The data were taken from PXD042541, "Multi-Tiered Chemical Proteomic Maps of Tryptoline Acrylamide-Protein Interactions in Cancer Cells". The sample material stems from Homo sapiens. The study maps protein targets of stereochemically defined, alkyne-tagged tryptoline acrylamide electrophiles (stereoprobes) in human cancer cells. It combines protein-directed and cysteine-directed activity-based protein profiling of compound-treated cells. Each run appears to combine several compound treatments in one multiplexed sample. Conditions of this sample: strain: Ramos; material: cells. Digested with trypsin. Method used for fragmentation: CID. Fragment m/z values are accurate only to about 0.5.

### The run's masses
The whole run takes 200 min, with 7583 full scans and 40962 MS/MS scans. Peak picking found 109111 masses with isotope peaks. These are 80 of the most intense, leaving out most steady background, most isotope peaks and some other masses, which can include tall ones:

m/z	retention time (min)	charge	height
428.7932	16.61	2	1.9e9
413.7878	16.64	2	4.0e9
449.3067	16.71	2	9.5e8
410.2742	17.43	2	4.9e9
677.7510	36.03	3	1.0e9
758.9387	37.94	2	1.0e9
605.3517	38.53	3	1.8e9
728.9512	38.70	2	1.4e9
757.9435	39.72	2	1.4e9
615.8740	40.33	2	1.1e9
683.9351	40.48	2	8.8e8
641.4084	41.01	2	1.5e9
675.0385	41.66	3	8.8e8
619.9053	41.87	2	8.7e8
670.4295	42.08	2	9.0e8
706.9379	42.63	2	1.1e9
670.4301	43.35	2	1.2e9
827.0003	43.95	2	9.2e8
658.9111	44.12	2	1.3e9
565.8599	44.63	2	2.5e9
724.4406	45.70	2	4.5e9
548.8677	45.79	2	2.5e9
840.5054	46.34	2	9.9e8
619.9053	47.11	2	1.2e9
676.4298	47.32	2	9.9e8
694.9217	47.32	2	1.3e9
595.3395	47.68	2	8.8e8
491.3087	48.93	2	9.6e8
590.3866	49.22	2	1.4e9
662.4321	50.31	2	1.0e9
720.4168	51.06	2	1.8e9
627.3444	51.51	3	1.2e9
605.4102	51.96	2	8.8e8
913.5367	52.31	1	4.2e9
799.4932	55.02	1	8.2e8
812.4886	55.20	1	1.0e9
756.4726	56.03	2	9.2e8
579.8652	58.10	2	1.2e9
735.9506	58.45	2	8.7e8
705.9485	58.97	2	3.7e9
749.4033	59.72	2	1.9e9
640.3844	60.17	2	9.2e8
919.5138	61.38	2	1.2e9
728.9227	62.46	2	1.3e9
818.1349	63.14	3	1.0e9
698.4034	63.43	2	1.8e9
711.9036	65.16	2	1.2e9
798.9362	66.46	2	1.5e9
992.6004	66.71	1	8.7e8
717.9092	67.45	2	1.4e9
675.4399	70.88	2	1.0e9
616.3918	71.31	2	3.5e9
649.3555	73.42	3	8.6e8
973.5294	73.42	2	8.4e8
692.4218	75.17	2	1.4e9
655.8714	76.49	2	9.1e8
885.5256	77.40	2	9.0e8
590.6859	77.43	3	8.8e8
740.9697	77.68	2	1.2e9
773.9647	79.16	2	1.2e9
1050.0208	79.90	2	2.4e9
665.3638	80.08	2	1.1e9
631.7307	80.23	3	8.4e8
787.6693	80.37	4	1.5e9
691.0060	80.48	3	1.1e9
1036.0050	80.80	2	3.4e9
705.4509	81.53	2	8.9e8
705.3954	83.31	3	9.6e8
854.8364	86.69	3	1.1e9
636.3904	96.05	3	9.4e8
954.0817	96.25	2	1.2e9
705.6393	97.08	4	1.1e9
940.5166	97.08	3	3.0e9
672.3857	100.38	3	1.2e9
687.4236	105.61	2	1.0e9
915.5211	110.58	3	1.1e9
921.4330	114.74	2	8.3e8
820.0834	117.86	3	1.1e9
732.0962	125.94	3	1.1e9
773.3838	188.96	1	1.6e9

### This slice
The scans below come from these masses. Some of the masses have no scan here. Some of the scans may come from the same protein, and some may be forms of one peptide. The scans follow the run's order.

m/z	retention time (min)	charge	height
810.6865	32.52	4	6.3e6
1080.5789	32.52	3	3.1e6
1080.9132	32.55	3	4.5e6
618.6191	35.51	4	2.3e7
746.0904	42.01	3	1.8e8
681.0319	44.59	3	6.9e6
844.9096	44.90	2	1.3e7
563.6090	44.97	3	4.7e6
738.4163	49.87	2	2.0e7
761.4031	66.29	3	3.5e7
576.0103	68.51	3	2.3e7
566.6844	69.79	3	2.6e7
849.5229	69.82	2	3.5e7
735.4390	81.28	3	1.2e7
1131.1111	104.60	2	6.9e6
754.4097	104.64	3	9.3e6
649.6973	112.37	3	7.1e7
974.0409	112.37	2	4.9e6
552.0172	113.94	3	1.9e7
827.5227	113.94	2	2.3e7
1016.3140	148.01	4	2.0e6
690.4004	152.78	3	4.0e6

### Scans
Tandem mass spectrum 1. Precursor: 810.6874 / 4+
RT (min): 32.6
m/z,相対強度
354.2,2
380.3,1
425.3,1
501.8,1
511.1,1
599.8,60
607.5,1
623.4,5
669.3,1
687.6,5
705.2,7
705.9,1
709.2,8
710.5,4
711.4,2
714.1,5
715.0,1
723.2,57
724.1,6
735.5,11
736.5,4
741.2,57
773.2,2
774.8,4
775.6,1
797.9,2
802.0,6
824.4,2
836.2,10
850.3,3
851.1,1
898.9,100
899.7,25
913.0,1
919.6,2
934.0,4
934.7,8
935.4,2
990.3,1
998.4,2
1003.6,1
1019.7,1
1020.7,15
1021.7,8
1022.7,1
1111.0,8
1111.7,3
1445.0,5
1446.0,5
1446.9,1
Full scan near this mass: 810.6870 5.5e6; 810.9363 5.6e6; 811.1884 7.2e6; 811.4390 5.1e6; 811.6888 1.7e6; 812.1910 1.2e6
Peptide call: [TMTpro]-SSQQPSTPQQAPPGQPQQGTFVAHK[TMTpro] (highly likely, 90%)
Assignments: 898.9 y14^2; 599.8 y14^3; 723.2 b11^2; 741.2 y18^3; 1020.7 b7; 735.5 b4; 836.2 y21^3; 1021.7 b7 M+1; 709.2 y10^2; 1111.0 y18^2; 687.6 b10^2; 1445.0 b11; 736.5 b4 M+1; 774.8 y19^3; 934.0 y15^2; 850.3 y13^2; 998.4 y16^2

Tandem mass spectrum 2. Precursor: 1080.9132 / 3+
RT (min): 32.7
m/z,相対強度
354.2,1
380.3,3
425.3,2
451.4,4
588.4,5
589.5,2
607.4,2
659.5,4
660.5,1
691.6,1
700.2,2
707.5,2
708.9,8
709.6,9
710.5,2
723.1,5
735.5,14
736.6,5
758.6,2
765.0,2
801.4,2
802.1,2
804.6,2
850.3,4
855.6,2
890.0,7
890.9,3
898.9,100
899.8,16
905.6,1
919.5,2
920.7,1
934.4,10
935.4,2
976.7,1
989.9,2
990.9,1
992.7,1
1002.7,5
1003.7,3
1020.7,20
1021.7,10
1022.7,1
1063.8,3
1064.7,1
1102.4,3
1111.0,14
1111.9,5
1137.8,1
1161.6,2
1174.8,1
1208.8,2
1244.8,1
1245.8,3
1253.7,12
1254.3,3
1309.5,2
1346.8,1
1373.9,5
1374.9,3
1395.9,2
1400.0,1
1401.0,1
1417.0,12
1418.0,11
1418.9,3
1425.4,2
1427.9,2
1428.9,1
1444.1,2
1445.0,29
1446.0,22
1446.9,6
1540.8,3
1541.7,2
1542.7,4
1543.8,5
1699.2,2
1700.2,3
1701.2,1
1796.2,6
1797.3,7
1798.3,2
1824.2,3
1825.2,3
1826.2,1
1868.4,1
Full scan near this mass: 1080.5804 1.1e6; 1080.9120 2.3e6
Peptide call: [TMTpro]-SSQQPSTPQQAPPGQ[Deamidated]PQQGTFVAHK[TMTpro] (about even, 45%) or [TMTpro]-SSQQPSTPQQAPPGQPQ[Deamidated]QGTFVAHK[TMTpro] (less likely, 15%) or [TMTpro]-SSQQPSTPQQAPPGQPQQ[Deamidated]GTFVAHK[TMTpro] (less likely, 10%) or [TMTpro]-SSQQPSTPQQAPPGQPQQGTFVAHK[TMTpro] isolated at M+1 (less likely, 10%) or anything else (less likely, 20%)
The extra dalton could be deamidation or an isotope peak.
Assignments under the best match: 898.9 y14^2; 1445.0 b11; 1446.0 b11 M+1; 1020.7 b7; 735.5 b4; 1111.0 y18^2; 1417.0 y10; 1253.7 y21^2; 1418.0 y10 M+1; 1021.7 b7 M+1; 934.4 y15^2; 708.9 y17^3 or y10^2; 1373.9 b10; 736.6 b4 M+1; 1002.7 b7-H2O; 659.5 y3; 1374.9 b10 M+1; 1063.8 y7; 1245.8 b9; 1700.2 y13; 1102.4 y18-H2O^2; 802.1 y12^2; 758.6 y4; 919.5 b6; 607.4 b3; 1395.9 b24^2; 1427.9 b11-NH3; 1428.9 b11-NH3 M+1; 1064.7 y7 M+1; 920.7 b6 M+1; 660.5 y3 M+1; 1701.2 y13 M+1

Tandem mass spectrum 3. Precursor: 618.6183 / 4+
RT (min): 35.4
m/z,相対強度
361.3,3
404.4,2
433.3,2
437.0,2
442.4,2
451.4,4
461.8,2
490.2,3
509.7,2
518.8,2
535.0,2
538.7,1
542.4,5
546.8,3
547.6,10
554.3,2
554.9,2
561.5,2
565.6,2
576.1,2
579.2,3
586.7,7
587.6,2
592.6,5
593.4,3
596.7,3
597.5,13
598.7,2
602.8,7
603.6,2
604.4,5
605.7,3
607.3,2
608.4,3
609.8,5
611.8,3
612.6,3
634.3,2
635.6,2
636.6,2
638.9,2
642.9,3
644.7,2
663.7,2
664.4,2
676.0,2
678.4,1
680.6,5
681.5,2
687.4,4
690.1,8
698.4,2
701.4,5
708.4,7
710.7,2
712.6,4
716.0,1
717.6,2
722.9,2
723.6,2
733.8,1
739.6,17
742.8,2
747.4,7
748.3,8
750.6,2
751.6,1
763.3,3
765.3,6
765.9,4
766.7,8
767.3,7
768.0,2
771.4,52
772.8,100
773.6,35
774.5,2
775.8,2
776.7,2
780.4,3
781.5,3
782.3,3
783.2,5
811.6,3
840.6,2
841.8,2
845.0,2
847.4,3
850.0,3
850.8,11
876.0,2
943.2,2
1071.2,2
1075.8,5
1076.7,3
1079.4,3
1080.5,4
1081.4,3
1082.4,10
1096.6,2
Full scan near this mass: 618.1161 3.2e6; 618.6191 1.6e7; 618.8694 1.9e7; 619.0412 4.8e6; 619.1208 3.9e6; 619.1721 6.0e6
Peptide call: [TMTpro]-QLK[TMTpro]DEGASLAENK[TMTpro]R (almost certain, 99%)
Assignments: 850.8 y4; 547.6 b4^2; 690.1 y10^2; 766.7 b13^3; 433.3 b1

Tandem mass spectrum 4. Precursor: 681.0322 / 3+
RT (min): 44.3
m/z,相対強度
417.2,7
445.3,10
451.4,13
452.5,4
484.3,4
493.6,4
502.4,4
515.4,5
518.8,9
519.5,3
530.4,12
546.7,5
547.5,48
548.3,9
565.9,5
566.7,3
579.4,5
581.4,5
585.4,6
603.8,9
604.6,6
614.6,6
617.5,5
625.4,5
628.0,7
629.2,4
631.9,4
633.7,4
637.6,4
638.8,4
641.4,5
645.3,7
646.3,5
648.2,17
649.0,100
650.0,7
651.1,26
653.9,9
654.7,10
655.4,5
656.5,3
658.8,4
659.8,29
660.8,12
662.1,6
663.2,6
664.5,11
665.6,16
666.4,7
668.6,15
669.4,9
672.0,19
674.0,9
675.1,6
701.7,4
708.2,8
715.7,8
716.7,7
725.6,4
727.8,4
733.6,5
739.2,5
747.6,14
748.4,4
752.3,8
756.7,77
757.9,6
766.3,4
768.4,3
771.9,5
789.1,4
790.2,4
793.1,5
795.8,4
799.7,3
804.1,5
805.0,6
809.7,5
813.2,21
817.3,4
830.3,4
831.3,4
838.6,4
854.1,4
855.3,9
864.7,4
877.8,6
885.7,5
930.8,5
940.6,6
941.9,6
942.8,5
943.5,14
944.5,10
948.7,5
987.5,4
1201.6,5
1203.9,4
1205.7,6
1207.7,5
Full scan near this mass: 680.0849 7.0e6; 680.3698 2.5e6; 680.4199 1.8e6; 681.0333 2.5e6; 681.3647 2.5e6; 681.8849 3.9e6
Peptide call: TGEEIFGTIGM[Oxidation]RPNAK[TMTpro] (almost certain, 99%)
Assignments: 756.7 y11^2; 547.5 y7^2; 813.2 y12^2; 747.6 y11-H2O^2; 451.4 y1; 530.4 b5; 654.7 y9^2 or b12^2; 445.3 y5^2; 518.8 y6^2; 674.0 y10-H2O^2; 603.8 y8^2; 417.2 b4; 452.5 y1 M+1

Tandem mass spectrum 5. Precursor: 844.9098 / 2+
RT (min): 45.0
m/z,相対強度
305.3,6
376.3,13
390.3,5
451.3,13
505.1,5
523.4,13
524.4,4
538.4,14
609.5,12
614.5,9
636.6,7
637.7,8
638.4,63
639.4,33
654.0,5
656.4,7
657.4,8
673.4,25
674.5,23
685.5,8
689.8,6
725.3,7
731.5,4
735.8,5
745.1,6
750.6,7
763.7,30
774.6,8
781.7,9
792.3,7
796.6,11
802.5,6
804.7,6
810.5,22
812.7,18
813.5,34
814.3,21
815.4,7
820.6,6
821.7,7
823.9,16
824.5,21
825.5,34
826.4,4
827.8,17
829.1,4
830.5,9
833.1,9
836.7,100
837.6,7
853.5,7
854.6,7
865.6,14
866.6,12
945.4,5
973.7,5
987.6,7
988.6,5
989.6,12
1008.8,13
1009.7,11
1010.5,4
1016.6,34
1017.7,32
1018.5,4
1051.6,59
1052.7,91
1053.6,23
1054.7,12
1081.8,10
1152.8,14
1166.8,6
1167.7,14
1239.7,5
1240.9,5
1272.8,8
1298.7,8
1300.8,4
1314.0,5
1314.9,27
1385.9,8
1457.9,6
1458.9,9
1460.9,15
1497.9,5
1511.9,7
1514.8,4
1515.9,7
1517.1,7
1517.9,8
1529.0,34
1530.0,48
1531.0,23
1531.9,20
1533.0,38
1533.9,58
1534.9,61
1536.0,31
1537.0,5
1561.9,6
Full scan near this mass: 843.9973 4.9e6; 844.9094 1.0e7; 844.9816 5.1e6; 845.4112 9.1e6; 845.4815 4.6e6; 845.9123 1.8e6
Peptide call: [TMTpro]-SMDSQYPWSQR (almost certain, 99%)
Assignments: 638.4 b3; 1051.6 y8; 1016.6 b6; 639.4 b3 M+1; 673.4 y5; 523.4 b2; 853.5 b5; 656.4 y5-NH3; 1166.8 y9; 1497.9 b10-NH3; 390.3 y3; 524.4 b2 M+1; 1514.8 b10

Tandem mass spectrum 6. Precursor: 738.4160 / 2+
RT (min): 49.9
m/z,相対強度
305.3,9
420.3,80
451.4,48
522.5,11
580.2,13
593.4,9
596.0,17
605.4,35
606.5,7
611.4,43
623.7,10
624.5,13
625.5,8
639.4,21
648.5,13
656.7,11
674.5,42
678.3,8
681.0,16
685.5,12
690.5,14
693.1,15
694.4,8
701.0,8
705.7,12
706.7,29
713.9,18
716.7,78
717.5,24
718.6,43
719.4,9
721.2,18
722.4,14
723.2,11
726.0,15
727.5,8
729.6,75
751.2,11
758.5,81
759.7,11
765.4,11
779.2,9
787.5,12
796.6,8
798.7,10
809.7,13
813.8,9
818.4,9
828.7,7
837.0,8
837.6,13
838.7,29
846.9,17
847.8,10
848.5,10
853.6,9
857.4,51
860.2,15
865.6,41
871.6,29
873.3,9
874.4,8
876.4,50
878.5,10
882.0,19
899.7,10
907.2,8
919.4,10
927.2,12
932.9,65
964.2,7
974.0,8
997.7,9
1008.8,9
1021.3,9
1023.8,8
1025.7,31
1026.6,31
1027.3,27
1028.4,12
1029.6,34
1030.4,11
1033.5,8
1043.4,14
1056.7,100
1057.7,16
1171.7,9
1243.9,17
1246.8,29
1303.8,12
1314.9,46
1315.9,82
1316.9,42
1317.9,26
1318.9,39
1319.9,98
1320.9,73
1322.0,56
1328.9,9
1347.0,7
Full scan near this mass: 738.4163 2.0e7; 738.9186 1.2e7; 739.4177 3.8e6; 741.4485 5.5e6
Peptide call: [TMTpro]-DGQLFC[Carbamidomethyl]K[TMTpro] (almost certain, 98%)
Assignments: 1056.7 y6; 758.5 y3; 420.3 b1; 729.6 p-H2O^2; 451.4 y1; 611.4 y2; 718.6 b4; 865.6 b5; 605.4 b3; 1025.7 b6; 871.6 y4; 1057.7 y6 M+1; 690.5 a4; 719.4 b4 M+1; 606.5 b3 M+1

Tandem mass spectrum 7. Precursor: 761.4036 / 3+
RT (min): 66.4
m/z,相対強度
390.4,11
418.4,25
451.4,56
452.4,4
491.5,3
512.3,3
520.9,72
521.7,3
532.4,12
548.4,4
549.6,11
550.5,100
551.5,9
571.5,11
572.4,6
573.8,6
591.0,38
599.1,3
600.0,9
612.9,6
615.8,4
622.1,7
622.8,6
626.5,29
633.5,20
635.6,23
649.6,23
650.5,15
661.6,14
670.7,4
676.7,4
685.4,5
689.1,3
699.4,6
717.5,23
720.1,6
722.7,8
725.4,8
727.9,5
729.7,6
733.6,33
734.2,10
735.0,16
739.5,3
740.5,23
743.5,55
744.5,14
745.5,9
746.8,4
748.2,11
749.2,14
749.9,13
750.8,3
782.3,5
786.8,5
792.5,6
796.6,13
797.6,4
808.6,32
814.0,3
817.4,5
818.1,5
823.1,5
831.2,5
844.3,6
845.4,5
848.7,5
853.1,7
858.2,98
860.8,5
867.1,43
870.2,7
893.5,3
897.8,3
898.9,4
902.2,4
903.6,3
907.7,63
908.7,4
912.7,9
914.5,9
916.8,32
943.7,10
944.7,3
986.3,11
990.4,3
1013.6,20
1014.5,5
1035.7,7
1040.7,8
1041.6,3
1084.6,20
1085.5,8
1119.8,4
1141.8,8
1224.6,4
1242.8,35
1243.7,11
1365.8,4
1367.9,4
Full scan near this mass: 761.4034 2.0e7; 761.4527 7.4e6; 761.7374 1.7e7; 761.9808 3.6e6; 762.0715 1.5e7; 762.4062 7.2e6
Peptide call: no reliable match

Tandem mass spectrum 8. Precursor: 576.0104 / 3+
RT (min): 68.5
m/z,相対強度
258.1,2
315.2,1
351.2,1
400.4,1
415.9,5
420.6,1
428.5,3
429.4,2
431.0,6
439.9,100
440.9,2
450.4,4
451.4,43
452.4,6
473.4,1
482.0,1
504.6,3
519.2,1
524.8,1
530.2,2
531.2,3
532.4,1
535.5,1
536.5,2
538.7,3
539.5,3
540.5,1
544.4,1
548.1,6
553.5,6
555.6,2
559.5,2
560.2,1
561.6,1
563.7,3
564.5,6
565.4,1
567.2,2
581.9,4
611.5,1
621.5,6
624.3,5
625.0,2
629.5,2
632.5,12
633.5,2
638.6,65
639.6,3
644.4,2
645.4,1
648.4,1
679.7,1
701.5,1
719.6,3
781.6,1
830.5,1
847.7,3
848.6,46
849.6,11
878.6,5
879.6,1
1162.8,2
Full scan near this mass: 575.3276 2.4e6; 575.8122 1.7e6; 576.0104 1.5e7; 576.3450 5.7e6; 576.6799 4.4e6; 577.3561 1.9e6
Peptide call: [TMTpro]-TLISEPC[Carbamidomethyl]GIK[TMTpro] (almost certain, 99%)
Assignments: 439.9 y5^2; 638.6 b9^2; 848.6 b5; 451.4 y1; 632.5 b3; 849.6 b5 M+1; 553.5 b7^2; 564.5 y2; 452.4 y1 M+1; 621.5 y3; 548.1 y7^2; 415.9 b5-H2O^2; 878.6 y5; 581.9 b8^2; 719.6 b4; 504.6 y6^2; 629.5 b9-H2O^2; 633.5 b3 M+1; 879.6 y5 M+1; 565.4 y2 M+1

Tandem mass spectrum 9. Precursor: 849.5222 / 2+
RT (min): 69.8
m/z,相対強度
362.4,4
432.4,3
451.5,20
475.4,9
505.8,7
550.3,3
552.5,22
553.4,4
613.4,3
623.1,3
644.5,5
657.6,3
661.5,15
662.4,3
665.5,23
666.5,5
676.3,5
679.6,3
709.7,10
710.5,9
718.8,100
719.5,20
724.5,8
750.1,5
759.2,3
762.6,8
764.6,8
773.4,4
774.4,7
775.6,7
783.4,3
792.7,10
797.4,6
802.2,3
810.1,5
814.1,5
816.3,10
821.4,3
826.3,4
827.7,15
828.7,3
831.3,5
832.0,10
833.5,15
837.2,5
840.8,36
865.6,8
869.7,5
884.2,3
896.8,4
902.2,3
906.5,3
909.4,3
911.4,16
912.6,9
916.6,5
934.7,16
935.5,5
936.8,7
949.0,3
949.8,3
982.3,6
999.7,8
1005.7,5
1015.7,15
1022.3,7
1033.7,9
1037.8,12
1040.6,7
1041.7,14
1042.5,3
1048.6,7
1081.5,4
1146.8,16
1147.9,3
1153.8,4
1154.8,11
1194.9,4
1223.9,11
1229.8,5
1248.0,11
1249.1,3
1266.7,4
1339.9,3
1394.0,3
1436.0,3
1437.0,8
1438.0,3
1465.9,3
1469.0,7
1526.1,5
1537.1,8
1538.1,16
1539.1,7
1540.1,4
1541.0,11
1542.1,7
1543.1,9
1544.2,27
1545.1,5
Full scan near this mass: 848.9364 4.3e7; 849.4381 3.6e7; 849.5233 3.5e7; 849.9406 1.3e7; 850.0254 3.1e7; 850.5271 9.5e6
Peptide call: [TMTpro]-GLGETATVLTK[TMTpro] (almost certain, 99%)
Assignments: 840.8 p-H2O^2; 665.5 y3; 552.5 y2; 451.5 y1; 934.7 b7; 1146.8 b9; 661.5 b4; 833.5 b6; 1015.7 b8-H2O; 1037.8 y7; 1223.9 y9; 1248.0 b10; 1033.7 b8; 475.4 b2; 762.6 b5; 764.6 y4; 865.6 y5; 936.8 y6; 1229.8 b10-H2O; 935.5 b7 M+1; 916.6 b7-H2O; 1005.7 a8; 666.5 y3 M+1; 362.4 b1; 553.4 y2 M+1; 1249.1 b10 M+1; 662.4 b4 M+1; 1147.9 b9 M+1

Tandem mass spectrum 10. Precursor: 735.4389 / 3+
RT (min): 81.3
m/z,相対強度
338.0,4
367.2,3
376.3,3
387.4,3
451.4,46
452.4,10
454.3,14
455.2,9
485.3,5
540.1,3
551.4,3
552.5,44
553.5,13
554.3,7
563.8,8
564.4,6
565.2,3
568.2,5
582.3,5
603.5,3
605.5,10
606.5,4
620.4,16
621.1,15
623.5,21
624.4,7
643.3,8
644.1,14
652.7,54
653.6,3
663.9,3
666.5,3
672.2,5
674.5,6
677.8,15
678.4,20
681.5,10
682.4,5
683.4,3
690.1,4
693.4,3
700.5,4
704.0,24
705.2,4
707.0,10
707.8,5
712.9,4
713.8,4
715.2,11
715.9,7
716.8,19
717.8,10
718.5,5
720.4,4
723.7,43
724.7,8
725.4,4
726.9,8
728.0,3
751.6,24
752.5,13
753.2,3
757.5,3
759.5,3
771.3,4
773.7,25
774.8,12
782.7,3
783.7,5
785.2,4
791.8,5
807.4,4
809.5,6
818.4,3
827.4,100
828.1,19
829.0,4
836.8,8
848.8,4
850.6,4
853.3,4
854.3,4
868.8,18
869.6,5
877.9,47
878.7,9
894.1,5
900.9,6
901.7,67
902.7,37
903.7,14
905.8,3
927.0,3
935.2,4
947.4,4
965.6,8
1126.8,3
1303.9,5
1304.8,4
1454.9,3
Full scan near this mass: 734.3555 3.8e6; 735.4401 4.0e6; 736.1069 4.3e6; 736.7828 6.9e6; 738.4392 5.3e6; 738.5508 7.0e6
Peptide call: [TMTpro]-ALNAVQPQLDVQATK[TMTpro] (almost certain, 99%)
Assignments: 827.4 b13^2; 901.7 b6; 652.7 y9^2; 877.9 b14^2; 451.4 y1; 552.5 y2; 902.7 b6 M+1; 773.7 b5; 751.6 y4; 623.5 y3; 716.8 y10^2; 868.8 b14-H2O^2; 620.4 b9^2; 677.8 b10^2; 553.5 y2 M+1; 752.5 y4 M+1; 774.8 b5 M+1; 605.5 y3-H2O; 452.4 y1 M+1; 563.8 b8^2; 965.6 y6; 624.4 y3 M+1; 674.5 b4; 1303.9 y9; 1304.8 y9 M+1; 850.6 y5; 540.1 y7^2; 376.3 b1; 603.5 b3; 1126.8 b8

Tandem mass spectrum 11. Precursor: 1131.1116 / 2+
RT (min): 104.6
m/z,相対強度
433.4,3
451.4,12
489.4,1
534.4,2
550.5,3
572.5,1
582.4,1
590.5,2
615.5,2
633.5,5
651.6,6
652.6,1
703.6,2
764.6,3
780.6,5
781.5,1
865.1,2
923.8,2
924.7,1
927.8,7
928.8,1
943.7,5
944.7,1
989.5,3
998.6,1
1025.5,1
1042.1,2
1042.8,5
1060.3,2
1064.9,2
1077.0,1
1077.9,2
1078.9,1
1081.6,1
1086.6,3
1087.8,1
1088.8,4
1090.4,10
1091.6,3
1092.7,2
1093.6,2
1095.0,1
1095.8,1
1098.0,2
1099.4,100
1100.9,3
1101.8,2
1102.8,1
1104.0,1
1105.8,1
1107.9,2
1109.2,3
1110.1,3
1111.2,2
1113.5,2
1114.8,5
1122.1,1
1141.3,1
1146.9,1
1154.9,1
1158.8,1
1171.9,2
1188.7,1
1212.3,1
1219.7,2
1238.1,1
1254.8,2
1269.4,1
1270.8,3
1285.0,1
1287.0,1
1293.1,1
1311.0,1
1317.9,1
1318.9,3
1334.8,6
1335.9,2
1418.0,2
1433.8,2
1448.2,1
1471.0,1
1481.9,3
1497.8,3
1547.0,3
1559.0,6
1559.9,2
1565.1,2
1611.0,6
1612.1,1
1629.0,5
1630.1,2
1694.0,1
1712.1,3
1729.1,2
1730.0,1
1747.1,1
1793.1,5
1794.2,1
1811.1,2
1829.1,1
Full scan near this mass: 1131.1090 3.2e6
Peptide call: [TMTpro]-QTVFYM[Oxidation]EDYLTVK[TMTpro] (almost certain, 99%)
Assignments: 451.4 y1; 927.8 y5; 651.6 y3; 1334.8 b8; 780.6 b4; 1042.8 y6; 1629.0 y10; 943.7 b5; 1793.1 b12-H2O; 550.5 y2; 1318.9 y8; 1497.8 b9; 1481.9 y9; 764.6 y4; 1712.1 b11; 1335.9 b8 M+1; 534.4 b2; 1171.9 y7; 1630.1 y10 M+1; 928.8 y5 M+1; 944.7 b5 M+1; 1794.2 b12-H2O M+1; 781.5 b4 M+1; 652.6 y3 M+1

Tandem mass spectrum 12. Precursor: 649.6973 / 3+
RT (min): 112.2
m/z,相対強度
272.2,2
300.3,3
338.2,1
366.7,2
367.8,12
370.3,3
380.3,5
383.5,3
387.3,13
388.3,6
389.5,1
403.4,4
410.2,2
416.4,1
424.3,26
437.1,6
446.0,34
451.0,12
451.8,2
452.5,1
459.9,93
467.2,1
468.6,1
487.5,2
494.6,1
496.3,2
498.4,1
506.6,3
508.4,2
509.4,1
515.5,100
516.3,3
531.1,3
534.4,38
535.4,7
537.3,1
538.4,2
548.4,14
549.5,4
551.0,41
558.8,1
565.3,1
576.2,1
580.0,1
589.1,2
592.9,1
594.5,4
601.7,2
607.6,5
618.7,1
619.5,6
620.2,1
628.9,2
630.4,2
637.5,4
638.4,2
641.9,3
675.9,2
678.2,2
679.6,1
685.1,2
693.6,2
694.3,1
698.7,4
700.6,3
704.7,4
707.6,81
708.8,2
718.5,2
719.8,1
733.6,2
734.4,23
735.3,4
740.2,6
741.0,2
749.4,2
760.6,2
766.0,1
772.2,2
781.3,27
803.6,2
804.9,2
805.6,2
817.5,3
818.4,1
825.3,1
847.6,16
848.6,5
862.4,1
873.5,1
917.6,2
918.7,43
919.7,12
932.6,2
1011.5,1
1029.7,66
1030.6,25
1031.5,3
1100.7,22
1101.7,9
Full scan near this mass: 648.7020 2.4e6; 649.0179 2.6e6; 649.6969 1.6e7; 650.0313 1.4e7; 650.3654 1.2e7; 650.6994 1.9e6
Peptide call: DK[TMTpro]WLAPDGLIFPDR (almost certain, 99%)
Assignments: 515.5 y9^2; 459.9 b5^2; 707.6 b10^2; 1029.7 y9; 918.7 b5; 551.0 y10^2; 534.4 y4; 781.3 b11^2; 424.3 b4^2; 1030.6 y9 M+1; 734.4 b3; 1100.7 y10; 847.6 b4; 548.4 b2; 387.3 y3; 919.7 b5 M+1; 451.0 b5-H2O^2; 367.8 b3^2; 1101.7 y10 M+1; 535.4 y4 M+1; 607.6 y11^2; 848.6 b4 M+1; 594.5 b8^2; 549.5 b2 M+1; 735.3 b3 M+1; 700.6 y12^2; 370.3 y3-NH3; 817.5 y7; 760.6 y6; 818.4 y7 M+1

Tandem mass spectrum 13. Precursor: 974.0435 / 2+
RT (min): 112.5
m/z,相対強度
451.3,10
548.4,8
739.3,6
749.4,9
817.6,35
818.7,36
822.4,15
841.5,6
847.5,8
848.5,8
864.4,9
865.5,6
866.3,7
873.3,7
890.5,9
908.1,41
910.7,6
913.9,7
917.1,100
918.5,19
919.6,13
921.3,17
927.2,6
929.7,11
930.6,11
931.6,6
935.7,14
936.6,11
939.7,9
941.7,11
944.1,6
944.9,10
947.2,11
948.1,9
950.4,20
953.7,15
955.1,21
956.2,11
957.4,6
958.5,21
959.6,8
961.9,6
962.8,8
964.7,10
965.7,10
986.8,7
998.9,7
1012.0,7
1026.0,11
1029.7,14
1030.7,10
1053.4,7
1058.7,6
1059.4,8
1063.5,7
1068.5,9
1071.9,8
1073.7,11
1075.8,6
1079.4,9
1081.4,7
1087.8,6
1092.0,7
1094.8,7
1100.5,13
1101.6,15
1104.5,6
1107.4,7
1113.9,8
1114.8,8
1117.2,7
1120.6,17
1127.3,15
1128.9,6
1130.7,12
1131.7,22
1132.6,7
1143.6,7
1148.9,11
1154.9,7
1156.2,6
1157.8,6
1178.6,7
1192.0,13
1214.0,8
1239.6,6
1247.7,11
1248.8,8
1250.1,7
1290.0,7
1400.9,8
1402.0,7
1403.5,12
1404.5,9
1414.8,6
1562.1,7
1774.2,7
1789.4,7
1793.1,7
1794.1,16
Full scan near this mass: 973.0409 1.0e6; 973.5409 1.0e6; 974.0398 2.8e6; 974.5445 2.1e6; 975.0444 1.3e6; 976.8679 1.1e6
Peptide call: DK[TMTpro]WLAPDGLIFPDR (about even, 40%) or anything else (about even, 60%)
Assignments: 817.6 y7; 918.5 b5; 1029.7 y9; 1100.5 y10; 919.6 b5 M+1; 1130.7 b7; 1030.7 y9 M+1; 890.5 a5; 548.4 b2; 847.5 b4

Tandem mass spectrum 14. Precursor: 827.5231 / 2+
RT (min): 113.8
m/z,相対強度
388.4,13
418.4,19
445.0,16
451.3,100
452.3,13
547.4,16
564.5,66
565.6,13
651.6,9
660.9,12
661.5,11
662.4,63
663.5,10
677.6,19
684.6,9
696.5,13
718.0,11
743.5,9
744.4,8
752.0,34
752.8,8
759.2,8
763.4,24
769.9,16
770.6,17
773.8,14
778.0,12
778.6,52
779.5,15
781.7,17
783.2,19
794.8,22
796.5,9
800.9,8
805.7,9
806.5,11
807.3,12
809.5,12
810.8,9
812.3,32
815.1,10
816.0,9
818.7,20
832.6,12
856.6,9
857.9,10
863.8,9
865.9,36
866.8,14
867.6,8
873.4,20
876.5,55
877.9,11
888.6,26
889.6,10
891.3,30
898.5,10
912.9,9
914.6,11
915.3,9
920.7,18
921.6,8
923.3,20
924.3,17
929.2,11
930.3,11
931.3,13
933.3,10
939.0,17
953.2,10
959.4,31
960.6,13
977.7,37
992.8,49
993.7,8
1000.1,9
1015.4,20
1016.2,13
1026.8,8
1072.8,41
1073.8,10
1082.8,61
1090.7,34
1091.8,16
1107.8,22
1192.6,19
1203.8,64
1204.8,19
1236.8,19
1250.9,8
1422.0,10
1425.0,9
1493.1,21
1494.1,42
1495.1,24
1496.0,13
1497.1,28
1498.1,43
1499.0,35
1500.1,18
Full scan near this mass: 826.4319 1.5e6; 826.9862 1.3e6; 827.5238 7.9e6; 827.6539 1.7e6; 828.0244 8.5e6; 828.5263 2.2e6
Peptide call: [TMTpro]-LEDTITLIK[TMTpro] (almost certain, 99%)
Assignments: 451.3 y1; 564.5 y2; 1203.8 b8; 662.4 b3; 876.5 b5; 778.6 y4; 992.8 y6; 977.7 b6; 1090.7 b7; 763.4 b4; 1107.8 y7; 818.7 p-H2O^2; 418.4 b1; 1236.8 y8; 1204.8 b8 M+1; 677.6 y3; 547.4 b2; 1091.8 b7 M+1; 779.5 y4 M+1; 565.6 y2 M+1; 452.3 y1 M+1; 663.5 b3 M+1; 993.7 y6 M+1

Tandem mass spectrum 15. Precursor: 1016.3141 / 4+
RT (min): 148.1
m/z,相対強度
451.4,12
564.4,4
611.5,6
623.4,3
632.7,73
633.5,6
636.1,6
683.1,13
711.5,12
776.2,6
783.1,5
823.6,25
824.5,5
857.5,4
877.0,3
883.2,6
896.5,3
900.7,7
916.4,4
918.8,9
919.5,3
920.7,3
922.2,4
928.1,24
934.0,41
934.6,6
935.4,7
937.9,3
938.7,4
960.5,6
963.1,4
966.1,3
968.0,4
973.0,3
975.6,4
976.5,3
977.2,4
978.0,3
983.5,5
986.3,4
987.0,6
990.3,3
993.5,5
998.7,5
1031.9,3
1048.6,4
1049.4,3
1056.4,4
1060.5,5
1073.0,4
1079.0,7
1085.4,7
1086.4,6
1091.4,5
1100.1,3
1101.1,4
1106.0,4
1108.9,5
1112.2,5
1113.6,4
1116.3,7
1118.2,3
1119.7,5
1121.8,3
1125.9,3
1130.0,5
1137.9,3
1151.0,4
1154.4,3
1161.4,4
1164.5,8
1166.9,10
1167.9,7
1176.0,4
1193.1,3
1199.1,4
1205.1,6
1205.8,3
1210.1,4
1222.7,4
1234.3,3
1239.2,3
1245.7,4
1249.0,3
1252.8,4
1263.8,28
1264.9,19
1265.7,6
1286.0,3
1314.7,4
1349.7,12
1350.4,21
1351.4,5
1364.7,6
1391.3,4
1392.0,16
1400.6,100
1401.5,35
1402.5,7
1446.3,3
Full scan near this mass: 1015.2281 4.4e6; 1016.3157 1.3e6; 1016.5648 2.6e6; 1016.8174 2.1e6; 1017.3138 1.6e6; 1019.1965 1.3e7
Peptide call: [TMTpro]-TMVIVSASGAIETVTEK[TMTpro]EDGATPPDGSVFIK[TMTpro] (highly likely, 90%)
Assignments: 1400.6 b22^2; 632.7 y9^2; 1263.8 y9; 1264.9 y9 M+1; 683.1 y10^2; 711.5 y3; 451.4 y1; 1349.7 b21^2; 1166.9 y8; 1167.9 y8 M+1

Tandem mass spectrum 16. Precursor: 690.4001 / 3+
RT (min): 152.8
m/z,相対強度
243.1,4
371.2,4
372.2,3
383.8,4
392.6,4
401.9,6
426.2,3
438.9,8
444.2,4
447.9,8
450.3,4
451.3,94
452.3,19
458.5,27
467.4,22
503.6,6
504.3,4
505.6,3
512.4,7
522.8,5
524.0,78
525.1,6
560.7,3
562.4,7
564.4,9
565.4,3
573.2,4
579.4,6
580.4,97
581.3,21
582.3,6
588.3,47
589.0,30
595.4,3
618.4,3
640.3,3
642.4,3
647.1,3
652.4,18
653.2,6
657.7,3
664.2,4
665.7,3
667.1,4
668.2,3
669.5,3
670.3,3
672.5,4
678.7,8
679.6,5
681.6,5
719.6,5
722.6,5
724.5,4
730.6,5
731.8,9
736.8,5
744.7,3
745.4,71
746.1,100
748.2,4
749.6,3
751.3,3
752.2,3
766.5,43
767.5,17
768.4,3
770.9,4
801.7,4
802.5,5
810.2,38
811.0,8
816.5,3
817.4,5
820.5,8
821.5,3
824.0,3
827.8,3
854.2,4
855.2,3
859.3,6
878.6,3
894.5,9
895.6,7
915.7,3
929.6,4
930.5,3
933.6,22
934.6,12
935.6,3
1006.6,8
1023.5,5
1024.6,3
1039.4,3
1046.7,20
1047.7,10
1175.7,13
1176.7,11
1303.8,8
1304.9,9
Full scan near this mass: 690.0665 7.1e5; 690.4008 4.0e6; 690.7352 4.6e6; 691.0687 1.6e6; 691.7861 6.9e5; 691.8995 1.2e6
Peptide call: [TMTpro]-AELTTLLEQWEK[TMTpro] (almost certain, 99%)
Assignments: 580.4 y2; 451.3 y1; 524.0 b7^2; 745.4 b10^2; 588.3 b8^2; 766.5 y3; 810.2 b11^2; 458.5 b6-H2O^2; 467.4 b6^2; 933.6 b6; 581.3 y2 M+1; 1046.7 b7; 452.3 y1 M+1; 652.4 b9^2; 767.5 y3 M+1; 1175.7 b8; 934.6 b6 M+1; 1176.7 b8 M+1; 1047.7 b7 M+1; 894.5 y4; 1006.6 y5-NH3; 1303.8 b9; 820.5 b5; 562.4 y2-H2O; 895.6 y4 M+1; 719.6 b4; 802.5 b5-H2O; 1023.5 y5; 618.4 b3; 1024.6 y5 M+1; 821.5 b5 M+1

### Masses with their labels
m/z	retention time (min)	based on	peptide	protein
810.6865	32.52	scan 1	[TMTpro]-SSQQPSTPQQAPPGQPQQGTFVAHK[TMTpro]	ZC3H18
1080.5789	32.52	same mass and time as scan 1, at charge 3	[TMTpro]-SSQQPSTPQQAPPGQPQQGTFVAHK[TMTpro]	ZC3H18
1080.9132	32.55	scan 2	[TMTpro]-SSQQPSTPQQAPPGQ[Deamidated]PQQGTFVAHK[TMTpro] (uncertain)	ZC3H18
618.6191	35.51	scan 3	[TMTpro]-QLK[TMTpro]DEGASLAENK[TMTpro]R	TTC33
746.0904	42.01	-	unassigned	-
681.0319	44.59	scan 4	TGEEIFGTIGM[Oxidation]RPNAK[TMTpro]	PRMT1
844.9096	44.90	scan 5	[TMTpro]-SMDSQYPWSQR	LIMK1
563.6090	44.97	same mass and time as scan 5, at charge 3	[TMTpro]-SMDSQYPWSQR	LIMK1
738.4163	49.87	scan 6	[TMTpro]-DGQLFC[Carbamidomethyl]K[TMTpro]	LIMK1
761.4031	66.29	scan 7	unassigned	-
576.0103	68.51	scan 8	[TMTpro]-TLISEPC[Carbamidomethyl]GIK[TMTpro]	PRMT3
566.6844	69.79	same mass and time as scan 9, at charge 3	[TMTpro]-GLGETATVLTK[TMTpro]	DCAF1
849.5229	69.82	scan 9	[TMTpro]-GLGETATVLTK[TMTpro]	DCAF1
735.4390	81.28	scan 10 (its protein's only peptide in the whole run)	[TMTpro]-ALNAVQPQLDVQATK[TMTpro]	LIPT1 (rests on one peptide)
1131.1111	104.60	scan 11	[TMTpro]-QTVFYM[Oxidation]EDYLTVK[TMTpro]	PRMT1
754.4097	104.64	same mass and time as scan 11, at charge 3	[TMTpro]-QTVFYM[Oxidation]EDYLTVK[TMTpro]	PRMT1
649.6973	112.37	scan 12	DK[TMTpro]WLAPDGLIFPDR	PRMT1
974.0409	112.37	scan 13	DK[TMTpro]WLAPDGLIFPDR (only a guess)	PRMT1, if the peptide is right
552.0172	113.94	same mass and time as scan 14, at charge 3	[TMTpro]-LEDTITLIK[TMTpro]	PRMT3
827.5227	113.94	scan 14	[TMTpro]-LEDTITLIK[TMTpro]	PRMT3
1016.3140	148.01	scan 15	[TMTpro]-TMVIVSASGAIETVTEK[TMTpro]EDGATPPDGSVFIK[TMTpro]	TTC33
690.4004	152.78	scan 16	[TMTpro]-AELTTLLEQWEK[TMTpro]	DCAF1

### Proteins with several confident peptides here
- Scans 3 and 15: 2 peptides of Tetratricopeptide repeat protein 33 (TTC33, Q6PID6). These scans cover residues 61-74 and 230-260 of its 262 residues.
- Scans 4, 11 and 12: 3 peptides of Protein arginine N-methyltransferase 1 (PRMT1, Q99873). These scans cover residues 182-195 and 314-342 of its 371 residues. Scan 13 may belong here too.
- Scans 5 and 6: 2 peptides of LIM domain kinase 1 (LIMK1, P53667). These scans cover residues 67-73 and 427-437 of its 647 residues.
- Scans 8 and 14: 2 peptides of Protein arginine N-methyltransferase 3 (PRMT3, O60678). These scans cover residues 302-310 and 411-420 of its 531 residues.
- Scans 9 and 16: 2 peptides of DDB1- and CUL4-associated factor 1 (DCAF1, Q9Y4B6). These scans cover residues 12-23 and 862-872 of its 1507 residues.